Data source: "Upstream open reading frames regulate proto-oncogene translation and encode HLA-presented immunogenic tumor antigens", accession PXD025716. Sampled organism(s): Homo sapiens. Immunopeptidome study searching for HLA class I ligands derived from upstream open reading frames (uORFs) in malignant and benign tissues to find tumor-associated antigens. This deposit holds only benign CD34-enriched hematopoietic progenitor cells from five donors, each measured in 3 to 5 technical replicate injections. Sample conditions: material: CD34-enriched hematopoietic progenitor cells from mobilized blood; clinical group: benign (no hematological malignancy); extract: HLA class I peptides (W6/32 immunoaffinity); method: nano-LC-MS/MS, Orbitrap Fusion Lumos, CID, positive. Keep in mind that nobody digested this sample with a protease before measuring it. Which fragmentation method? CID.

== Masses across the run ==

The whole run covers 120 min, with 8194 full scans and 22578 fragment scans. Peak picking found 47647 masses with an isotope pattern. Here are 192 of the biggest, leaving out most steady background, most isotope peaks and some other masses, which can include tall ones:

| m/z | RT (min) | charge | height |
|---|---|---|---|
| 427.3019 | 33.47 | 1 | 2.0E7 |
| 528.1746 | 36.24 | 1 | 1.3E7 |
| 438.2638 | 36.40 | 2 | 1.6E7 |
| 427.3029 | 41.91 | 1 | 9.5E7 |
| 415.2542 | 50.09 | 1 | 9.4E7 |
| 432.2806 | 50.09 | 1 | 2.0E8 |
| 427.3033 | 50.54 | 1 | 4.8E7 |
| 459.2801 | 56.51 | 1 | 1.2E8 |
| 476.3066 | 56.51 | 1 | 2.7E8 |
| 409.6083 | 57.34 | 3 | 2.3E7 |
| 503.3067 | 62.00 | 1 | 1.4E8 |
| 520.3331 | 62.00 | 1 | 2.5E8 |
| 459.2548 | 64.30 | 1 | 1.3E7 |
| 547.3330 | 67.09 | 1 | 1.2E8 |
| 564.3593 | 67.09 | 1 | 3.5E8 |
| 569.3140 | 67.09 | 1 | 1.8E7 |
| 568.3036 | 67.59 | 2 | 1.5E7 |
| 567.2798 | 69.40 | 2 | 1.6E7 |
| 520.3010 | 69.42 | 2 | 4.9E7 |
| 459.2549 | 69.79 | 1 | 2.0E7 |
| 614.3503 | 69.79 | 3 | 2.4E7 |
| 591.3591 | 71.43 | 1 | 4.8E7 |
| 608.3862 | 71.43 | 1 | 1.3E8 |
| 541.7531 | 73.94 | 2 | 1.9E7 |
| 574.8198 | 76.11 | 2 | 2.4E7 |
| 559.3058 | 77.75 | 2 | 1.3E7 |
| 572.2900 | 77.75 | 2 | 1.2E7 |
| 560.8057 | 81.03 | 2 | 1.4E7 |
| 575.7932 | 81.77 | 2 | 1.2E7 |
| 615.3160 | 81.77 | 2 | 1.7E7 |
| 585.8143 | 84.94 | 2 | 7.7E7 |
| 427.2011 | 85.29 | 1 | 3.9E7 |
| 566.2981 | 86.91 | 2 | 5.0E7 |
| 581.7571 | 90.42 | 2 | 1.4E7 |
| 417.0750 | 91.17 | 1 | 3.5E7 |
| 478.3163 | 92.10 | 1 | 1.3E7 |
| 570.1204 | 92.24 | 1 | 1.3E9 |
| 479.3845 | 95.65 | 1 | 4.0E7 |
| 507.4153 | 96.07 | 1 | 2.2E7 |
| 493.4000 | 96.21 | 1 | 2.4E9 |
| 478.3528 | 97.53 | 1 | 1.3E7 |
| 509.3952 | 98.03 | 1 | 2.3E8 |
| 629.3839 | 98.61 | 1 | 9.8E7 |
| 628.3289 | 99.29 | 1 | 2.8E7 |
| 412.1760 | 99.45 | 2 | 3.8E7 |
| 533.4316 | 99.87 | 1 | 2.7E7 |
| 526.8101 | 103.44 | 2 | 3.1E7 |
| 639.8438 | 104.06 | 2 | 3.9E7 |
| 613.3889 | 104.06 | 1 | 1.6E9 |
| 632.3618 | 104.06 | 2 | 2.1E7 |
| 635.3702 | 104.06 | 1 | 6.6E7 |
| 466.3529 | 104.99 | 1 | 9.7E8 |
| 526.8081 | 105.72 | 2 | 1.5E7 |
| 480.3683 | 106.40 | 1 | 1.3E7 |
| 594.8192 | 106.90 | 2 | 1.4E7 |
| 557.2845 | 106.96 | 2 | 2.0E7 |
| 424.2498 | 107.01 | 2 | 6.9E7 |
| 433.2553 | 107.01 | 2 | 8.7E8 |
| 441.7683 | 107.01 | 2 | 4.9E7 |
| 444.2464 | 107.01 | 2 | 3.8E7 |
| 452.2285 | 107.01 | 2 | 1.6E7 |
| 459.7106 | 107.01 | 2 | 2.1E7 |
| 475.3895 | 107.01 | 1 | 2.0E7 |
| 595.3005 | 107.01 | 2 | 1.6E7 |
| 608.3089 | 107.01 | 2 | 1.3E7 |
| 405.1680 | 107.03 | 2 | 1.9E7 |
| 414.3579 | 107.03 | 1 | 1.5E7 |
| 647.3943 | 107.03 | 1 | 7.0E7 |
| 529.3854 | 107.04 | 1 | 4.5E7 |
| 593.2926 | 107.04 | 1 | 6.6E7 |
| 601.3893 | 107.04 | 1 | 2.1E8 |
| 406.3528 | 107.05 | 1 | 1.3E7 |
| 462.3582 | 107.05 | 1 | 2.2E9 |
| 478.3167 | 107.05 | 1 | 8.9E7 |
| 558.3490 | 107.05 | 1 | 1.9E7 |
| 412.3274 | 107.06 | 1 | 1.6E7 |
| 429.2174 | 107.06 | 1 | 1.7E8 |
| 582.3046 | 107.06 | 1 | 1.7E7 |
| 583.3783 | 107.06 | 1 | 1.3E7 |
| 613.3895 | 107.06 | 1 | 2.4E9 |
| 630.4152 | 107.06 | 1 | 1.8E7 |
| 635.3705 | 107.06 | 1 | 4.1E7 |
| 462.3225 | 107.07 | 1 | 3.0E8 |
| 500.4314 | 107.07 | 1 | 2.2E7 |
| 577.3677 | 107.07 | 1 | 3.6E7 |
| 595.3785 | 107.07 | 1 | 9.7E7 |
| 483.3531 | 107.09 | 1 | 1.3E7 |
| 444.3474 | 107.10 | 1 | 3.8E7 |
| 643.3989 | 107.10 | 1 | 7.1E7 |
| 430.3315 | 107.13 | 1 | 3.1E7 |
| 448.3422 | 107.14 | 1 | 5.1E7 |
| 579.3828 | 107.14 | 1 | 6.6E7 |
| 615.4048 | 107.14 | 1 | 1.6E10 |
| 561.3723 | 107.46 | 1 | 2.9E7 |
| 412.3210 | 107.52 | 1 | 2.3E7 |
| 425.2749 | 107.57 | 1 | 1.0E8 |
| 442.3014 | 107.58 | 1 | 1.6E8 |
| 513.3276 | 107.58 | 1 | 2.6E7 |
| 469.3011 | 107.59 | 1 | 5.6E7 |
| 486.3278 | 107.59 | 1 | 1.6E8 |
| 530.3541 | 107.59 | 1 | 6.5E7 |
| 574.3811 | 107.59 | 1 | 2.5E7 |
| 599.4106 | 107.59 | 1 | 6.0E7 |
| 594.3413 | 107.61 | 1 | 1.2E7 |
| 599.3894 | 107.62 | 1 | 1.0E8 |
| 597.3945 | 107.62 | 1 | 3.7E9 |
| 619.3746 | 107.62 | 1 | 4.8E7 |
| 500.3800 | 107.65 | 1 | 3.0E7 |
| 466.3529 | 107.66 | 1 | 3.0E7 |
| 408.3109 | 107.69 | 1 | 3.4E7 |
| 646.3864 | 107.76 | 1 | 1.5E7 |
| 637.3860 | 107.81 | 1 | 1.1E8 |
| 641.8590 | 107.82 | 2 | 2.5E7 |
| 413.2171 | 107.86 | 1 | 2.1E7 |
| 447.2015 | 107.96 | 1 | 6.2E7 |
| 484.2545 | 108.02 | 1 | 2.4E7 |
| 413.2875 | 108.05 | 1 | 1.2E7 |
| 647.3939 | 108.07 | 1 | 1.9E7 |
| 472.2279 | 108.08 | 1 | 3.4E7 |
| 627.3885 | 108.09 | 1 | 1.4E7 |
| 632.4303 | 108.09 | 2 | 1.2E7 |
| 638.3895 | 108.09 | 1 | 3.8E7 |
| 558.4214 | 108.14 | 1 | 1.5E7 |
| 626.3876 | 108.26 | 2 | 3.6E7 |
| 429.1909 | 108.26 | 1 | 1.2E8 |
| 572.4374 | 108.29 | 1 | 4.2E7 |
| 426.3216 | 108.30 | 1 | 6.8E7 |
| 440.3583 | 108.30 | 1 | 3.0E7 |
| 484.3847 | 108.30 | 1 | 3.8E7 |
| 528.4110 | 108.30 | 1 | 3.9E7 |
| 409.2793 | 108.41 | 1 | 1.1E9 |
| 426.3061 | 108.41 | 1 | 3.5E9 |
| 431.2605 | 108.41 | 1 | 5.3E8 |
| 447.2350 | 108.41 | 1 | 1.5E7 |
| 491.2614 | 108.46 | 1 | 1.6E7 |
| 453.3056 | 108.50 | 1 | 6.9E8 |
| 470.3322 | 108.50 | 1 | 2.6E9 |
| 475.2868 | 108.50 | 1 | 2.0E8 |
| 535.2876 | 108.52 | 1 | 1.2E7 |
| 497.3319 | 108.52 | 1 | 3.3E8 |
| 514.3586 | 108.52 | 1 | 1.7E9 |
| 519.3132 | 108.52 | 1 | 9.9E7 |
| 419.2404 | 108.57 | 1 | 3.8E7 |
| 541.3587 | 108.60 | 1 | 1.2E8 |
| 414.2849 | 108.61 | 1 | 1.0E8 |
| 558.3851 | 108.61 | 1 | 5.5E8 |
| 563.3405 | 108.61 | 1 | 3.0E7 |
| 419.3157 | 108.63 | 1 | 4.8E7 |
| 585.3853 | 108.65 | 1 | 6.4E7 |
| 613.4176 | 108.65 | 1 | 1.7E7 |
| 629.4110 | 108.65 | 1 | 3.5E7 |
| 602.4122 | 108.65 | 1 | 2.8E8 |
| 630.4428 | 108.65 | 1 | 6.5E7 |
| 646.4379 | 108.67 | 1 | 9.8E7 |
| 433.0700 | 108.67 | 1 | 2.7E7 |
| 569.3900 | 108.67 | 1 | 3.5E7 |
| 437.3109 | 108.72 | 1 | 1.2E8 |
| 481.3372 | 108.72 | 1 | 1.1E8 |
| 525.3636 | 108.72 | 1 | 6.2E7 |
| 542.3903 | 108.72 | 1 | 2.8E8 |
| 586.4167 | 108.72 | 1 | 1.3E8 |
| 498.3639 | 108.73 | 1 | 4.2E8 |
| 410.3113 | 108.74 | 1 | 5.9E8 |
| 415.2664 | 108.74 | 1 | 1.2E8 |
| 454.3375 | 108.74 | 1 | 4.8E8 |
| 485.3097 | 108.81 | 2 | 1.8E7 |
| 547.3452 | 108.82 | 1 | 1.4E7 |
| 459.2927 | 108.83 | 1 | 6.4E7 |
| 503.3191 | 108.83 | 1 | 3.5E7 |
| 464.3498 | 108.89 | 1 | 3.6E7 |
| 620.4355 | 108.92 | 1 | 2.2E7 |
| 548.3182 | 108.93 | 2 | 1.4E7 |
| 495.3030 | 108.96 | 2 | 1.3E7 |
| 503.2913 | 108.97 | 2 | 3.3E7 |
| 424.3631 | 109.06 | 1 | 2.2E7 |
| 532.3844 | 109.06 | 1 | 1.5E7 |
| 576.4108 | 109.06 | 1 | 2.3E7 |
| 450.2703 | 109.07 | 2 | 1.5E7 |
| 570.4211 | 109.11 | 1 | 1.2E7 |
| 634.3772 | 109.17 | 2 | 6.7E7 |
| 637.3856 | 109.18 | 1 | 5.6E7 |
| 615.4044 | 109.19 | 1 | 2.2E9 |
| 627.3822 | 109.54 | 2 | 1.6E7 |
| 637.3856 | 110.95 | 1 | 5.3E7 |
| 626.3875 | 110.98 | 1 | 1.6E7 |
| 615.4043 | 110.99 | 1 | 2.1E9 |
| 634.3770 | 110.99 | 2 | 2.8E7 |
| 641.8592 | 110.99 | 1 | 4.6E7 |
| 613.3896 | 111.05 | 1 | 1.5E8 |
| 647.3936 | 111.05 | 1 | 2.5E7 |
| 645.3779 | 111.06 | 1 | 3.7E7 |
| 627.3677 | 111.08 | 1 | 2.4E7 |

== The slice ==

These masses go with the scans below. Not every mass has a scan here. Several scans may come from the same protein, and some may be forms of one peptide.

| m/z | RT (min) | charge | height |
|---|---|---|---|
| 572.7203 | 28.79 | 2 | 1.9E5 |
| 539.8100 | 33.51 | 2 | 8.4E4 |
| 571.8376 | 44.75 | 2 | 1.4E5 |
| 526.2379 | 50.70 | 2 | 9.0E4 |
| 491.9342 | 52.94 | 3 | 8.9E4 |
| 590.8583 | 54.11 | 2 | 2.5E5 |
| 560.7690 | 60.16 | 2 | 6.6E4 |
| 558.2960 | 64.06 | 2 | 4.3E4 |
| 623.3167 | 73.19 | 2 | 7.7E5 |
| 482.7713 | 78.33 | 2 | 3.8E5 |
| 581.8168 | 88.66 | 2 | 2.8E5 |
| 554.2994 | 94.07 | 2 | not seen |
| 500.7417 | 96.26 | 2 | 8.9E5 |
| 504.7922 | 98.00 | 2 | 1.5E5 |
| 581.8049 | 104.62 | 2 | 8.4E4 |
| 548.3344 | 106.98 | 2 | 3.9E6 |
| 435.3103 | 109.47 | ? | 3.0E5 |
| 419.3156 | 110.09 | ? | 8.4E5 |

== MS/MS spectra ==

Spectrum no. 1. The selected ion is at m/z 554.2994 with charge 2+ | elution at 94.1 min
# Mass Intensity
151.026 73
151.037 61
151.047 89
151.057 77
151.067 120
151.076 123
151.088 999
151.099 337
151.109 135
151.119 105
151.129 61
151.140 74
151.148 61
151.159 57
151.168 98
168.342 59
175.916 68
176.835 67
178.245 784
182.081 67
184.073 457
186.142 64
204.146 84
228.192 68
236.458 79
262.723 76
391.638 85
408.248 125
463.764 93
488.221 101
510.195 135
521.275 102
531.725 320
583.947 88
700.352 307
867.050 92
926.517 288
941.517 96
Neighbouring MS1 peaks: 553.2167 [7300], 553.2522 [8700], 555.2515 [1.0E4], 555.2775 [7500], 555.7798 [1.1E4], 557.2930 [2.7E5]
Peak annotations: no assignments
Likeliest peptide: no confident match

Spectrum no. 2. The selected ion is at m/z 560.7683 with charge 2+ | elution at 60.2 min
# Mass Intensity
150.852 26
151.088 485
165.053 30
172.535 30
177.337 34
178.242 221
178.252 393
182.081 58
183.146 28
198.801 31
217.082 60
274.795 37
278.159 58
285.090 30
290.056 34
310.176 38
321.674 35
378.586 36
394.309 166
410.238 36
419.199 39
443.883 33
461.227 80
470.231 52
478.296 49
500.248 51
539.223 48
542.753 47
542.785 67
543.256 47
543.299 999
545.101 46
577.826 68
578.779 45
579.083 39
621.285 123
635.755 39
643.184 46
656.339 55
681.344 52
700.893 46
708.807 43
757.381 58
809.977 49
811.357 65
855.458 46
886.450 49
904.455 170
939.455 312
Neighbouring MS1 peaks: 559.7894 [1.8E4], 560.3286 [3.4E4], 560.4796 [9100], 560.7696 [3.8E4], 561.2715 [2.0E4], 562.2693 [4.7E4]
Peak annotations: 182.081 = y1 +Y | 310.176 = y2 +K | 757.381 = y6 | 904.455 = y7 +F | 217.082 = b2 +SE | 811.357 = b7 | 939.455 = b8 +K | 470.231 = b8++ | 886.450 = y7-H2O | 461.227 = b8-H2O++
Likeliest peptide: SEFFKDGKY
Conf.: probable
Competing matches: none close
Protein: Enolase 1 (ENO1, P00924, Saccharomyces cerevisiae), a common contaminant

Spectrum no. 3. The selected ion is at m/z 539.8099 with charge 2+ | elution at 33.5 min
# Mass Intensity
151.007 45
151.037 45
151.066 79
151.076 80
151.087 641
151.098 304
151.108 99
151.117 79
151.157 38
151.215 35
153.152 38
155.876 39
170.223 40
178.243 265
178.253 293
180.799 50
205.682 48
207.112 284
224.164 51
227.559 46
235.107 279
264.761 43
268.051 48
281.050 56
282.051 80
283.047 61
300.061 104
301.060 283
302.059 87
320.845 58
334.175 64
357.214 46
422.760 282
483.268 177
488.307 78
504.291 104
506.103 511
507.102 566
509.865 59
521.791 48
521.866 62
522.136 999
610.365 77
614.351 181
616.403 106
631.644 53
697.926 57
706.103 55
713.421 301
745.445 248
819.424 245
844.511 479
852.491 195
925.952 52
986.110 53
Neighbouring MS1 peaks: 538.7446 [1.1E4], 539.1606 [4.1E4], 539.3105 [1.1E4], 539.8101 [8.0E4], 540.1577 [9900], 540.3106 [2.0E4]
Peak annotations: 488.307 = y4 | 616.403 = y5 +K | 745.445 = y6 +E | 844.511 = y7 +V | 422.760 = y7++ | 504.291 = y8++ +Y | 235.107 = b2 +AY | 334.175 = b3 +V | 819.424 = b7 | 207.112 = a2 | 357.214 = internal-VEK
Likeliest peptide: AYVEKVEKL
Conf.: secure
Competing matches: none close
Protein: Angiomotin-like protein 1 (AMOTL1, Q8IY63)

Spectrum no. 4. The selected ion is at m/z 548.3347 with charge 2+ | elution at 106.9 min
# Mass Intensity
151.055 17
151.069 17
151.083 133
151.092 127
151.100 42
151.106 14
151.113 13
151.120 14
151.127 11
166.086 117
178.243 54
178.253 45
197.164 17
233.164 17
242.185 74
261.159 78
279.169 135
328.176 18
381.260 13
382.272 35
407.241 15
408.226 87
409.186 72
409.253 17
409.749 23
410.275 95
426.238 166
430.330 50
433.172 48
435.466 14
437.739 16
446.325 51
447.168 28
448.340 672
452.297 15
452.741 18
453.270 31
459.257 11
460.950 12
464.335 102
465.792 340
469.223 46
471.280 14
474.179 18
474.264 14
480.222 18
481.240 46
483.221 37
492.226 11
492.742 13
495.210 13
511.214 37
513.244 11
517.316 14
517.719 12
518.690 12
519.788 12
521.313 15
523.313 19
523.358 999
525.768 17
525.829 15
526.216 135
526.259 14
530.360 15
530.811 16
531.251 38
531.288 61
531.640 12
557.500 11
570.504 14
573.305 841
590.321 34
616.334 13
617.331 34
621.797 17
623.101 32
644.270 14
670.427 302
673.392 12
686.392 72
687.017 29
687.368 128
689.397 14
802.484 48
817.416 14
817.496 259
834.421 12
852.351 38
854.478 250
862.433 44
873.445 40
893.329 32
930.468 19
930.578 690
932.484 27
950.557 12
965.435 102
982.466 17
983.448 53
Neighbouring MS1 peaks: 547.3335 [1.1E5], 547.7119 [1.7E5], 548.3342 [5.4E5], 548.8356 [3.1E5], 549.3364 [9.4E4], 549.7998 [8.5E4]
Peak annotations: 166.086 = y1 +F | 279.169 = y2 +L | 426.238 = y3 +F | 573.305 = y4 +F | 686.392 = y5 +L | 854.478 = y7 +PA | 242.185 = b2 +KL | 410.275 = b4 +PA | 523.358 = b5 +L | 670.427 = b6 +F | 817.496 = b7 +F | 409.253 = b7++ | 930.578 = b8 +L | 465.792 = b8++ | 261.159 = y2-H2O | 408.226 = y3-H2O | 521.313 = internal-LFFL | 689.397 = internal-PALFFL
Likeliest peptide: KLPALFFLF
Conf.: favoured
Competing matches: KLPAIFFLF [outside chance]
Leucine and isoleucine cannot be told apart here.
Protein: Probable ATP-dependent RNA helicase DDX60 (DDX60, Q8IY21) (or a close relative)

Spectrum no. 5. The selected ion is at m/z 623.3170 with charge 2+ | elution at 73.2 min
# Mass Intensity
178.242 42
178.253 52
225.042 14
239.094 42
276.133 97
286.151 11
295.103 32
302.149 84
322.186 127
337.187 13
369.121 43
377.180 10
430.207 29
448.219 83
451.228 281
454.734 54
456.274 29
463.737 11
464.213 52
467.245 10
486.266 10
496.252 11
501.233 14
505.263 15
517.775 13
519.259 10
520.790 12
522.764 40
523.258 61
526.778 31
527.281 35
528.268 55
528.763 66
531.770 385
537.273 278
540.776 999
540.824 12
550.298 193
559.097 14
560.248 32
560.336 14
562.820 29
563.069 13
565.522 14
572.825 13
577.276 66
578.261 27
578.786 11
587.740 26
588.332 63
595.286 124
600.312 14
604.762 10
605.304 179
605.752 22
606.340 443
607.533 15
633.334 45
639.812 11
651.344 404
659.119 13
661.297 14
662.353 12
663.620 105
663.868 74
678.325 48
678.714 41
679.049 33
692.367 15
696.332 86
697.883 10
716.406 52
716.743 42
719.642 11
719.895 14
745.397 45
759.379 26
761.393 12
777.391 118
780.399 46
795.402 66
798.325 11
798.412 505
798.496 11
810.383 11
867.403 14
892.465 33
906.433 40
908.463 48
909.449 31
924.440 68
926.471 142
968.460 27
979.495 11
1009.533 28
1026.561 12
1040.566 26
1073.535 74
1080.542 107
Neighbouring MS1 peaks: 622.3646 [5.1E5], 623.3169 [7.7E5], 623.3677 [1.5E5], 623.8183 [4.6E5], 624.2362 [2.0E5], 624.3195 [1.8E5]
Peak annotations: 322.186 = y2 +RF | 451.228 = y3 +E | 550.298 = y4 +V | 651.344 = y5 +T | 798.412 = y6 +F | 926.471 = y7 +Q | 463.737 = y7++ | 1073.535 = y8 +F | 537.273 = y8++ | 448.219 = b4 | 595.286 = b5 +F | 696.332 = b6 +T | 795.402 = b7 +V | 924.440 = b8 +E | 1080.542 = b9 +R | 540.776 = b9++ | 633.334 = y5-H2O | 780.399 = y6-H2O | 908.463 = y7-H2O | 909.449 = y7-NH3 | 454.734 = y7-H2O++ | 528.268 = y8-H2O++ | 528.763 = y8-NH3++ | 578.786 = y9-H2O++ | 302.149 = b3-H2O | 430.207 = b4-H2O | 577.276 = b5-H2O | 578.261 = b5-NH3 | 678.325 = b6-H2O | 777.391 = b7-H2O | 906.433 = b8-H2O | 531.770 = b9-H2O++ | 276.133 = internal-FQ | 286.151 = internal-ER | 377.180 = internal-TFQ | 486.266 = internal-TVER
Likeliest peptide: ATFQFTVERF
Conf.: secure
Competing matches: none close
Protein: Ubiquitin carboxyl-terminal hydrolase 7 (USP7, Q93009)
Probable second peptide in the scan: RYPQSIFSTF, charge 2, m/z 623.32; its peaks: 501.233 = y4 | 745.397 = b6 | 892.465 = b7 | 979.495 = b8

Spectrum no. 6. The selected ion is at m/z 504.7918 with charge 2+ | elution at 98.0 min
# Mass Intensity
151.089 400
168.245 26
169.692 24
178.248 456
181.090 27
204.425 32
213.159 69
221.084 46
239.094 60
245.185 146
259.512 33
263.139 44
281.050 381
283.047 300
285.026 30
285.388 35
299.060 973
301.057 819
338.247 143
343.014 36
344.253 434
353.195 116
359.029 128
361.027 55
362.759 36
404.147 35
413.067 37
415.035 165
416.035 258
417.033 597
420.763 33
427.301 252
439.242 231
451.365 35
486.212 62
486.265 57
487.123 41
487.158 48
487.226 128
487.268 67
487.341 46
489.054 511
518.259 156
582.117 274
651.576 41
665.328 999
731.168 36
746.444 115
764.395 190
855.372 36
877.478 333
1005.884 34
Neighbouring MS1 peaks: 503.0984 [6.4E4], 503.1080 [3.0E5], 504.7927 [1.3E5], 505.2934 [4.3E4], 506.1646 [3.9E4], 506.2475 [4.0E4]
Peak annotations: 245.185 = y2 +LI | 344.253 = y3 +V | 746.444 = y7 | 263.139 = b2 +VY | 518.259 = b5 +PSA | 665.328 = b6 +F | 764.395 = b7 +V | 877.478 = b8 +L
Likeliest peptide: VYPSAFVLI
Conf.: secure
Competing matches: none close
Protein: Mediator of RNA polymerase II transcription subunit 13-like (MED13L, Q71F56)

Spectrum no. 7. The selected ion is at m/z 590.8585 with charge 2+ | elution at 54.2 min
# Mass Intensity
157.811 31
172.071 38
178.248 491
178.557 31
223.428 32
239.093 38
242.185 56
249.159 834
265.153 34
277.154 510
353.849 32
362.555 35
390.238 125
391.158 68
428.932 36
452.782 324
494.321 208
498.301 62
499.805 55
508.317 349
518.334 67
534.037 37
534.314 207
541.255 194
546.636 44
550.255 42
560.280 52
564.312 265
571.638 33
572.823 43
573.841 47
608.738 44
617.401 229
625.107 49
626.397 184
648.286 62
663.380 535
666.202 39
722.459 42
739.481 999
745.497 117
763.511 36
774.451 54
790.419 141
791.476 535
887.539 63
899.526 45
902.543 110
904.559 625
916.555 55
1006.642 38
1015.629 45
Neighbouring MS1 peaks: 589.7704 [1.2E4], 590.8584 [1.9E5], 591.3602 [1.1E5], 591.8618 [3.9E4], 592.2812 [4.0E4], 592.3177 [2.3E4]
Peak annotations: 265.153 = y2 +VF | 564.312 = y5 +KGN | 663.380 = y6 +V | 791.476 = y7 +K | 904.559 = y8 +L | 452.782 = y8++ | 534.314 = y9++ +Y | 277.154 = b2 +LY | 390.238 = b3 +L | 518.334 = b4 +K | 617.401 = b5 +V | 745.497 = b6 +K | 916.555 = b8 +GN | 1015.629 = b9 +V | 508.317 = b9++ | 774.451 = y7-NH3 | 887.539 = y8-NH3 | 899.526 = b8-NH3 | 499.805 = b9-NH3++ | 249.159 = a2 | 172.071 = internal-GN | 242.185 = internal-LK
Likeliest peptide: LYLKVKGNVF
Conf.: secure
Competing matches: none close
Protein: Large ribosomal subunit protein eL19 (RPL19, P84098)

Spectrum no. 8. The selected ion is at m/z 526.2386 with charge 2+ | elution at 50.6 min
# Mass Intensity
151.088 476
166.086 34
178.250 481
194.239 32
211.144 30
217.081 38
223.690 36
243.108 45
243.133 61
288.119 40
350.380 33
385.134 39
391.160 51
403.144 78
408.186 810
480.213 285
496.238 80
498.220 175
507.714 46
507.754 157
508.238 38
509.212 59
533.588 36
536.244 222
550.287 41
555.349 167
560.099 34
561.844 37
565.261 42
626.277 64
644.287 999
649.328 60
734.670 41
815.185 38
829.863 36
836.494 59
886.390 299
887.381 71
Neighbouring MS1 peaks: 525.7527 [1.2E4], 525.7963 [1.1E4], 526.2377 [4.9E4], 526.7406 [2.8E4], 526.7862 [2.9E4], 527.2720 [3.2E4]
Peak annotations: 166.086 = y1 +F | 408.186 = y3 +NQ | 536.244 = y4 +Q | 649.328 = y5 +L | 217.081 = b2 +SE | 288.119 = b3 +A | 403.144 = b4 +D | 644.287 = b6 +LQ | 886.390 = b8 +NQ | 391.160 = y3-NH3 | 385.134 = b4-H2O | 498.220 = b5-H2O | 626.277 = b6-H2O | 243.108 = internal-QN
Likeliest peptide: SEADLQNQF
Conf.: secure
Competing matches: none close
Protein: Nucleolar protein 8 (NOL8, Q76FK4)

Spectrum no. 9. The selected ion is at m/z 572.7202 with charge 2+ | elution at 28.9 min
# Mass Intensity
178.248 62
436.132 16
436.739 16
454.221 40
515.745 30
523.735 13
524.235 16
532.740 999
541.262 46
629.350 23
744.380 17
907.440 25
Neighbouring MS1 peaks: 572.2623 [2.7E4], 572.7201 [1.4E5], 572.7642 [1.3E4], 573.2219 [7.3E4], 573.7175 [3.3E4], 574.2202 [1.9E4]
Peak annotations: no assignments
Likeliest peptide: unknown

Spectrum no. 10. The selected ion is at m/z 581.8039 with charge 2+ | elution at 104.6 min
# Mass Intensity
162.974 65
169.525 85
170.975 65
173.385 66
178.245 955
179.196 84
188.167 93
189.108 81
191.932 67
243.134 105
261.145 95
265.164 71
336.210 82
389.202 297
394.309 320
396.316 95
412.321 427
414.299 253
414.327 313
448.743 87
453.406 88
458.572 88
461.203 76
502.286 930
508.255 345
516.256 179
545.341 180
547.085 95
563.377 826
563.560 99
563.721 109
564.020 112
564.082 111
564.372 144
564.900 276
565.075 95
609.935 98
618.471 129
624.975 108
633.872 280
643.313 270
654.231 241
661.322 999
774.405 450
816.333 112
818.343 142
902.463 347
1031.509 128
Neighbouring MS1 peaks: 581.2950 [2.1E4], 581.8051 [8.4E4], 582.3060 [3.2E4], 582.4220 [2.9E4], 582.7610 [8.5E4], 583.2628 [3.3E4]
Peak annotations: 261.145 = y2 +EL | 389.202 = y3 +Q | 502.286 = y4 +L | 461.203 = b4 | 661.322 = b6 +SI | 774.405 = b7 +L | 902.463 = b8 +Q | 1031.509 = b9 +E | 243.134 = y2-H2O | 643.313 = b6-H2O
Likeliest peptide: MEISSILQEL
Conf.: secure
Competing matches: none close
Protein: Centrosomal protein of 170 kDa (CEP170, Q5SW79) (or a close relative)

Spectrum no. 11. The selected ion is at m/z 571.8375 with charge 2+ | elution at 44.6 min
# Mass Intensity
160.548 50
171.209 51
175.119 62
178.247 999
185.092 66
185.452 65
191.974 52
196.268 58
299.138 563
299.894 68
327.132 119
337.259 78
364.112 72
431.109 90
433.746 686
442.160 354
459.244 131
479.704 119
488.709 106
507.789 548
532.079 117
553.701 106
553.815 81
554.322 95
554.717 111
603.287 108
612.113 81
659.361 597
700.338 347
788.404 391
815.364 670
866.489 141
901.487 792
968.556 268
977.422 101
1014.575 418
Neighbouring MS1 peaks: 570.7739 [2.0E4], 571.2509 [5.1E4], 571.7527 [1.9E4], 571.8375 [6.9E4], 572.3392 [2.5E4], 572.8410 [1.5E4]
Peak annotations: 175.119 = y1 +R | 459.244 = y3 +FH | 659.361 = y5 +SI | 788.404 = y6 +E | 901.487 = y7 +L | 1014.575 = y8 +L | 507.789 = y8++ | 968.556 = b8 | 337.259 = b3-H2O | 554.322 = b5-NH3
Likeliest peptide: KLLESIFHR
Conf.: secure
Competing matches: none close
Protein: Ubiquitin-conjugating enzyme E2 Q1 (UBE2Q1, Q7Z7E8)
Probable second peptide in the scan: YYDPHQATF, charge 2, m/z 571.25; its peaks: 327.132 = b2 | 442.160 = b3 | 603.287 = y5 | 700.338 = y6 | 815.364 = y7

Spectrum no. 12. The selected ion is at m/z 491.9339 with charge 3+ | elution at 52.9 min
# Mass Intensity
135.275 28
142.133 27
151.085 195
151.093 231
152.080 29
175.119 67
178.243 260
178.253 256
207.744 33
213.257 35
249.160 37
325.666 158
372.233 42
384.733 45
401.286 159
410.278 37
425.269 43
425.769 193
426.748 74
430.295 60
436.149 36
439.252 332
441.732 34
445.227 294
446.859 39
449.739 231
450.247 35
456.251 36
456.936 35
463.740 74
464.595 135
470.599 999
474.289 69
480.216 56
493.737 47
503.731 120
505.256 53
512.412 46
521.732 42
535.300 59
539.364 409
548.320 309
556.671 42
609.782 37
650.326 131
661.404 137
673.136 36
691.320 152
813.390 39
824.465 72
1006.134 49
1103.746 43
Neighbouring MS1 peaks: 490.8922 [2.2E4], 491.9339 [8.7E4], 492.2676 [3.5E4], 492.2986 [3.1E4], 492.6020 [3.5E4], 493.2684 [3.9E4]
Peak annotations: 175.119 = y1 +R | 401.286 = y3 +IL | 548.320 = y4 +M[+15.9949] | 661.404 = y5 +L | 824.465 = y6 +Y | 372.233 = b3 +RSK | 535.300 = b4 +Y | 650.326 = b5 +D | 325.666 = b5++ | 813.390 = b6 +Y | 463.740 = b7++ +L | 470.599 = p-CH4SO+++
Likeliest peptide: RSKYDYLM[+15.9949]ILR
Conf.: secure
Competing matches: none close
Protein: Terminal nucleotidyltransferase 5C (TENT5C, Q5VWP2)

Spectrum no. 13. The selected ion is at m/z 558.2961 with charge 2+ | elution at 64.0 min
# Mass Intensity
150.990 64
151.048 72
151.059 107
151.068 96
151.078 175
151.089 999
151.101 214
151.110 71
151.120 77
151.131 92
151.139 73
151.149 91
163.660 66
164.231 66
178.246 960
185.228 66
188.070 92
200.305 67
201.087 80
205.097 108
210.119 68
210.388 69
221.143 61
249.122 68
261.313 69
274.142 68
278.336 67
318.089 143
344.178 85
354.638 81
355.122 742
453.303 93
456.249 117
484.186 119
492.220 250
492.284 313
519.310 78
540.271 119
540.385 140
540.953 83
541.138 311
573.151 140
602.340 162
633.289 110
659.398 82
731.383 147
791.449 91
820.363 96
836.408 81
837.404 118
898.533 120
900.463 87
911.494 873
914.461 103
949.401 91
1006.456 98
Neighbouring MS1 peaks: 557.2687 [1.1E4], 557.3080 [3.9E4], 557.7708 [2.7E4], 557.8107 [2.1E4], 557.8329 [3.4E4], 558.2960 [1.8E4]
Peak annotations: 205.097 = y1 +W | 602.340 = y5 | 731.383 = y6 +E | 201.087 = b2 +AE | 911.494 = b9 | 456.249 = b9++
Likeliest peptide: AELAEGALRW
Conf.: probable
Competing matches: none close
Protein: AP-4 complex subunit mu-1 (AP4M1, O00189)

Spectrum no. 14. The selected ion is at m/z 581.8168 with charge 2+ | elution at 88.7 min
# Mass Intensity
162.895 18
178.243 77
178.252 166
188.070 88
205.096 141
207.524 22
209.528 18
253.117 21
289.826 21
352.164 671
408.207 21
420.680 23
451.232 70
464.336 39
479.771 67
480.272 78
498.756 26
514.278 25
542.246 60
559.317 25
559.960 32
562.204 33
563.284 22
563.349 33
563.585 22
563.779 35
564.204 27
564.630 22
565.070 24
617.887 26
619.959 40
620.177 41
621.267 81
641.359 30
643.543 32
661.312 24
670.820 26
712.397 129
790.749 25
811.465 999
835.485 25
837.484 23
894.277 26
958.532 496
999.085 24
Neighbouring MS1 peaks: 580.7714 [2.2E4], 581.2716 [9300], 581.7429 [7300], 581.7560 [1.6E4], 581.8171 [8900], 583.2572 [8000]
Peak annotations: 205.096 = y1 +W | 352.164 = y2 +F | 451.232 = y3 +V | 641.359 = b5 | 712.397 = b6 +A | 811.465 = b7 +V | 958.532 = b8 +F | 479.771 = b8++ | 480.272 = b8++ M+1
Likeliest peptide: RELELAVFW
Conf.: secure
Competing matches: none close
Protein: Serine/threonine-protein kinase N1 (PKN1, Q16512)

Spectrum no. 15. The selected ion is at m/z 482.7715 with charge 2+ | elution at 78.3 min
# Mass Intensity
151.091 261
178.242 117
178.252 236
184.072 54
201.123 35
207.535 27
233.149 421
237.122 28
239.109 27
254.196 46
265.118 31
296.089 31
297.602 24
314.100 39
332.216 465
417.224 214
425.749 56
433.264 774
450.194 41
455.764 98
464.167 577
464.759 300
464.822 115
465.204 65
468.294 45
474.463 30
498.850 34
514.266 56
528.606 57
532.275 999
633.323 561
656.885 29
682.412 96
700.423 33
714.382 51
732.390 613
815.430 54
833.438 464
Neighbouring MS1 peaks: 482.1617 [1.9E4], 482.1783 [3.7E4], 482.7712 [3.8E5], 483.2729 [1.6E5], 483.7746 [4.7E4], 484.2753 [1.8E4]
Peak annotations: 233.149 = y2 +TI | 332.216 = y3 +V | 433.264 = y4 +T | 700.423 = y7 +GPI | 265.118 = b2 +TY | 532.275 = b5 +GPI | 633.323 = b6 +T | 732.390 = b7 +V | 833.438 = b8 +T | 682.412 = y7-H2O | 514.266 = b5-H2O | 714.382 = b7-H2O | 815.430 = b8-H2O | 237.122 = a2 | 201.123 = internal-TV
Likeliest peptide: TYGPITVTI
Conf.: secure
Competing matches: none close
Protein: Cathepsin W (CTSW, P56202)

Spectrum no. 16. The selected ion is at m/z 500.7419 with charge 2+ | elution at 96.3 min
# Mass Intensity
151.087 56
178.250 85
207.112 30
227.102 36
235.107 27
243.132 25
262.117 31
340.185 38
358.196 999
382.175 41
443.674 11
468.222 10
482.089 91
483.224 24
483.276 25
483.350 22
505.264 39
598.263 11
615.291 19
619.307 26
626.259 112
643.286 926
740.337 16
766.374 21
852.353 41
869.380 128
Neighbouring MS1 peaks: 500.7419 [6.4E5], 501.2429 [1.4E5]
Peak annotations: 358.196 = y3 +PEL | 505.264 = y4 +F | 619.307 = y5 +N | 766.374 = y6 +F | 235.107 = b2 +AY | 382.175 = b3 +F | 643.286 = b5 +NF | 740.337 = b6 +P | 869.380 = b7 +E | 243.132 = y2-H2O | 340.185 = y3-H2O | 626.259 = b5-NH3 | 852.353 = b7-NH3 | 207.112 = a2 | 615.291 = a5 | 227.102 = internal-PE | 262.117 = internal-FN
Likeliest peptide: AYFNFPEL
Conf.: secure
Competing matches: none close
Protein: Probable ATP-dependent RNA helicase DDX60 (DDX60, Q8IY21)

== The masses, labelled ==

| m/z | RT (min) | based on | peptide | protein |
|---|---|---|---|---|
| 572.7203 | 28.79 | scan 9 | unknown | - |
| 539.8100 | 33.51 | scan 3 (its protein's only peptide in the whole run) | AYVEKVEKL | AMOTL1 (rests on one peptide) |
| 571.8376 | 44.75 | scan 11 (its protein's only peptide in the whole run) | KLLESIFHR | UBE2Q1 (rests on one peptide) |
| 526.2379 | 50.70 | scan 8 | SEADLQNQF | NOL8 |
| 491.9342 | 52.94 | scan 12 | RSKYDYLM[+15.9949]ILR | TENT5C |
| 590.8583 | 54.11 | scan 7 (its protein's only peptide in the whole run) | LYLKVKGNVF | RPL19 (rests on one peptide) |
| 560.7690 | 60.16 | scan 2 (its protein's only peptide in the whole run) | SEFFKDGKY | ENO1 of Saccharomyces cerevisiae, a contaminant (rests on one peptide) |
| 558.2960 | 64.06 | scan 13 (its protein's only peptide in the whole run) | AELAEGALRW | AP4M1 (rests on one peptide) |
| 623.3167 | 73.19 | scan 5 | ATFQFTVERF | USP7 |
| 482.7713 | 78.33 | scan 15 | TYGPITVTI | CTSW |
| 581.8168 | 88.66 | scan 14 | RELELAVFW | PKN1 |
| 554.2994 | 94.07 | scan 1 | unknown | - |
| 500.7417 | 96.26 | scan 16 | AYFNFPEL | DDX60 |
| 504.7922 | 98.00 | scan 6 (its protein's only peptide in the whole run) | VYPSAFVLI | MED13L (rests on one peptide) |
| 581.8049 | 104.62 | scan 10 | MEISSILQEL | CEP170 (or a close relative) |
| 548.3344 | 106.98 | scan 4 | KLPALFFLF (I or L uncertain) | DDX60 (or a close relative) |
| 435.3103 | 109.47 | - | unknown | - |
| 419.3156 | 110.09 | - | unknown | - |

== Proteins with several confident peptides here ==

- Scans 4 and 16: 2 peptides of Probable ATP-dependent RNA helicase DDX60 (DDX60, Q8IY21). These scans cover residues 93-100 and 1126-1134 of its 1712 residues. 1 of the peptides could also come from a close relative.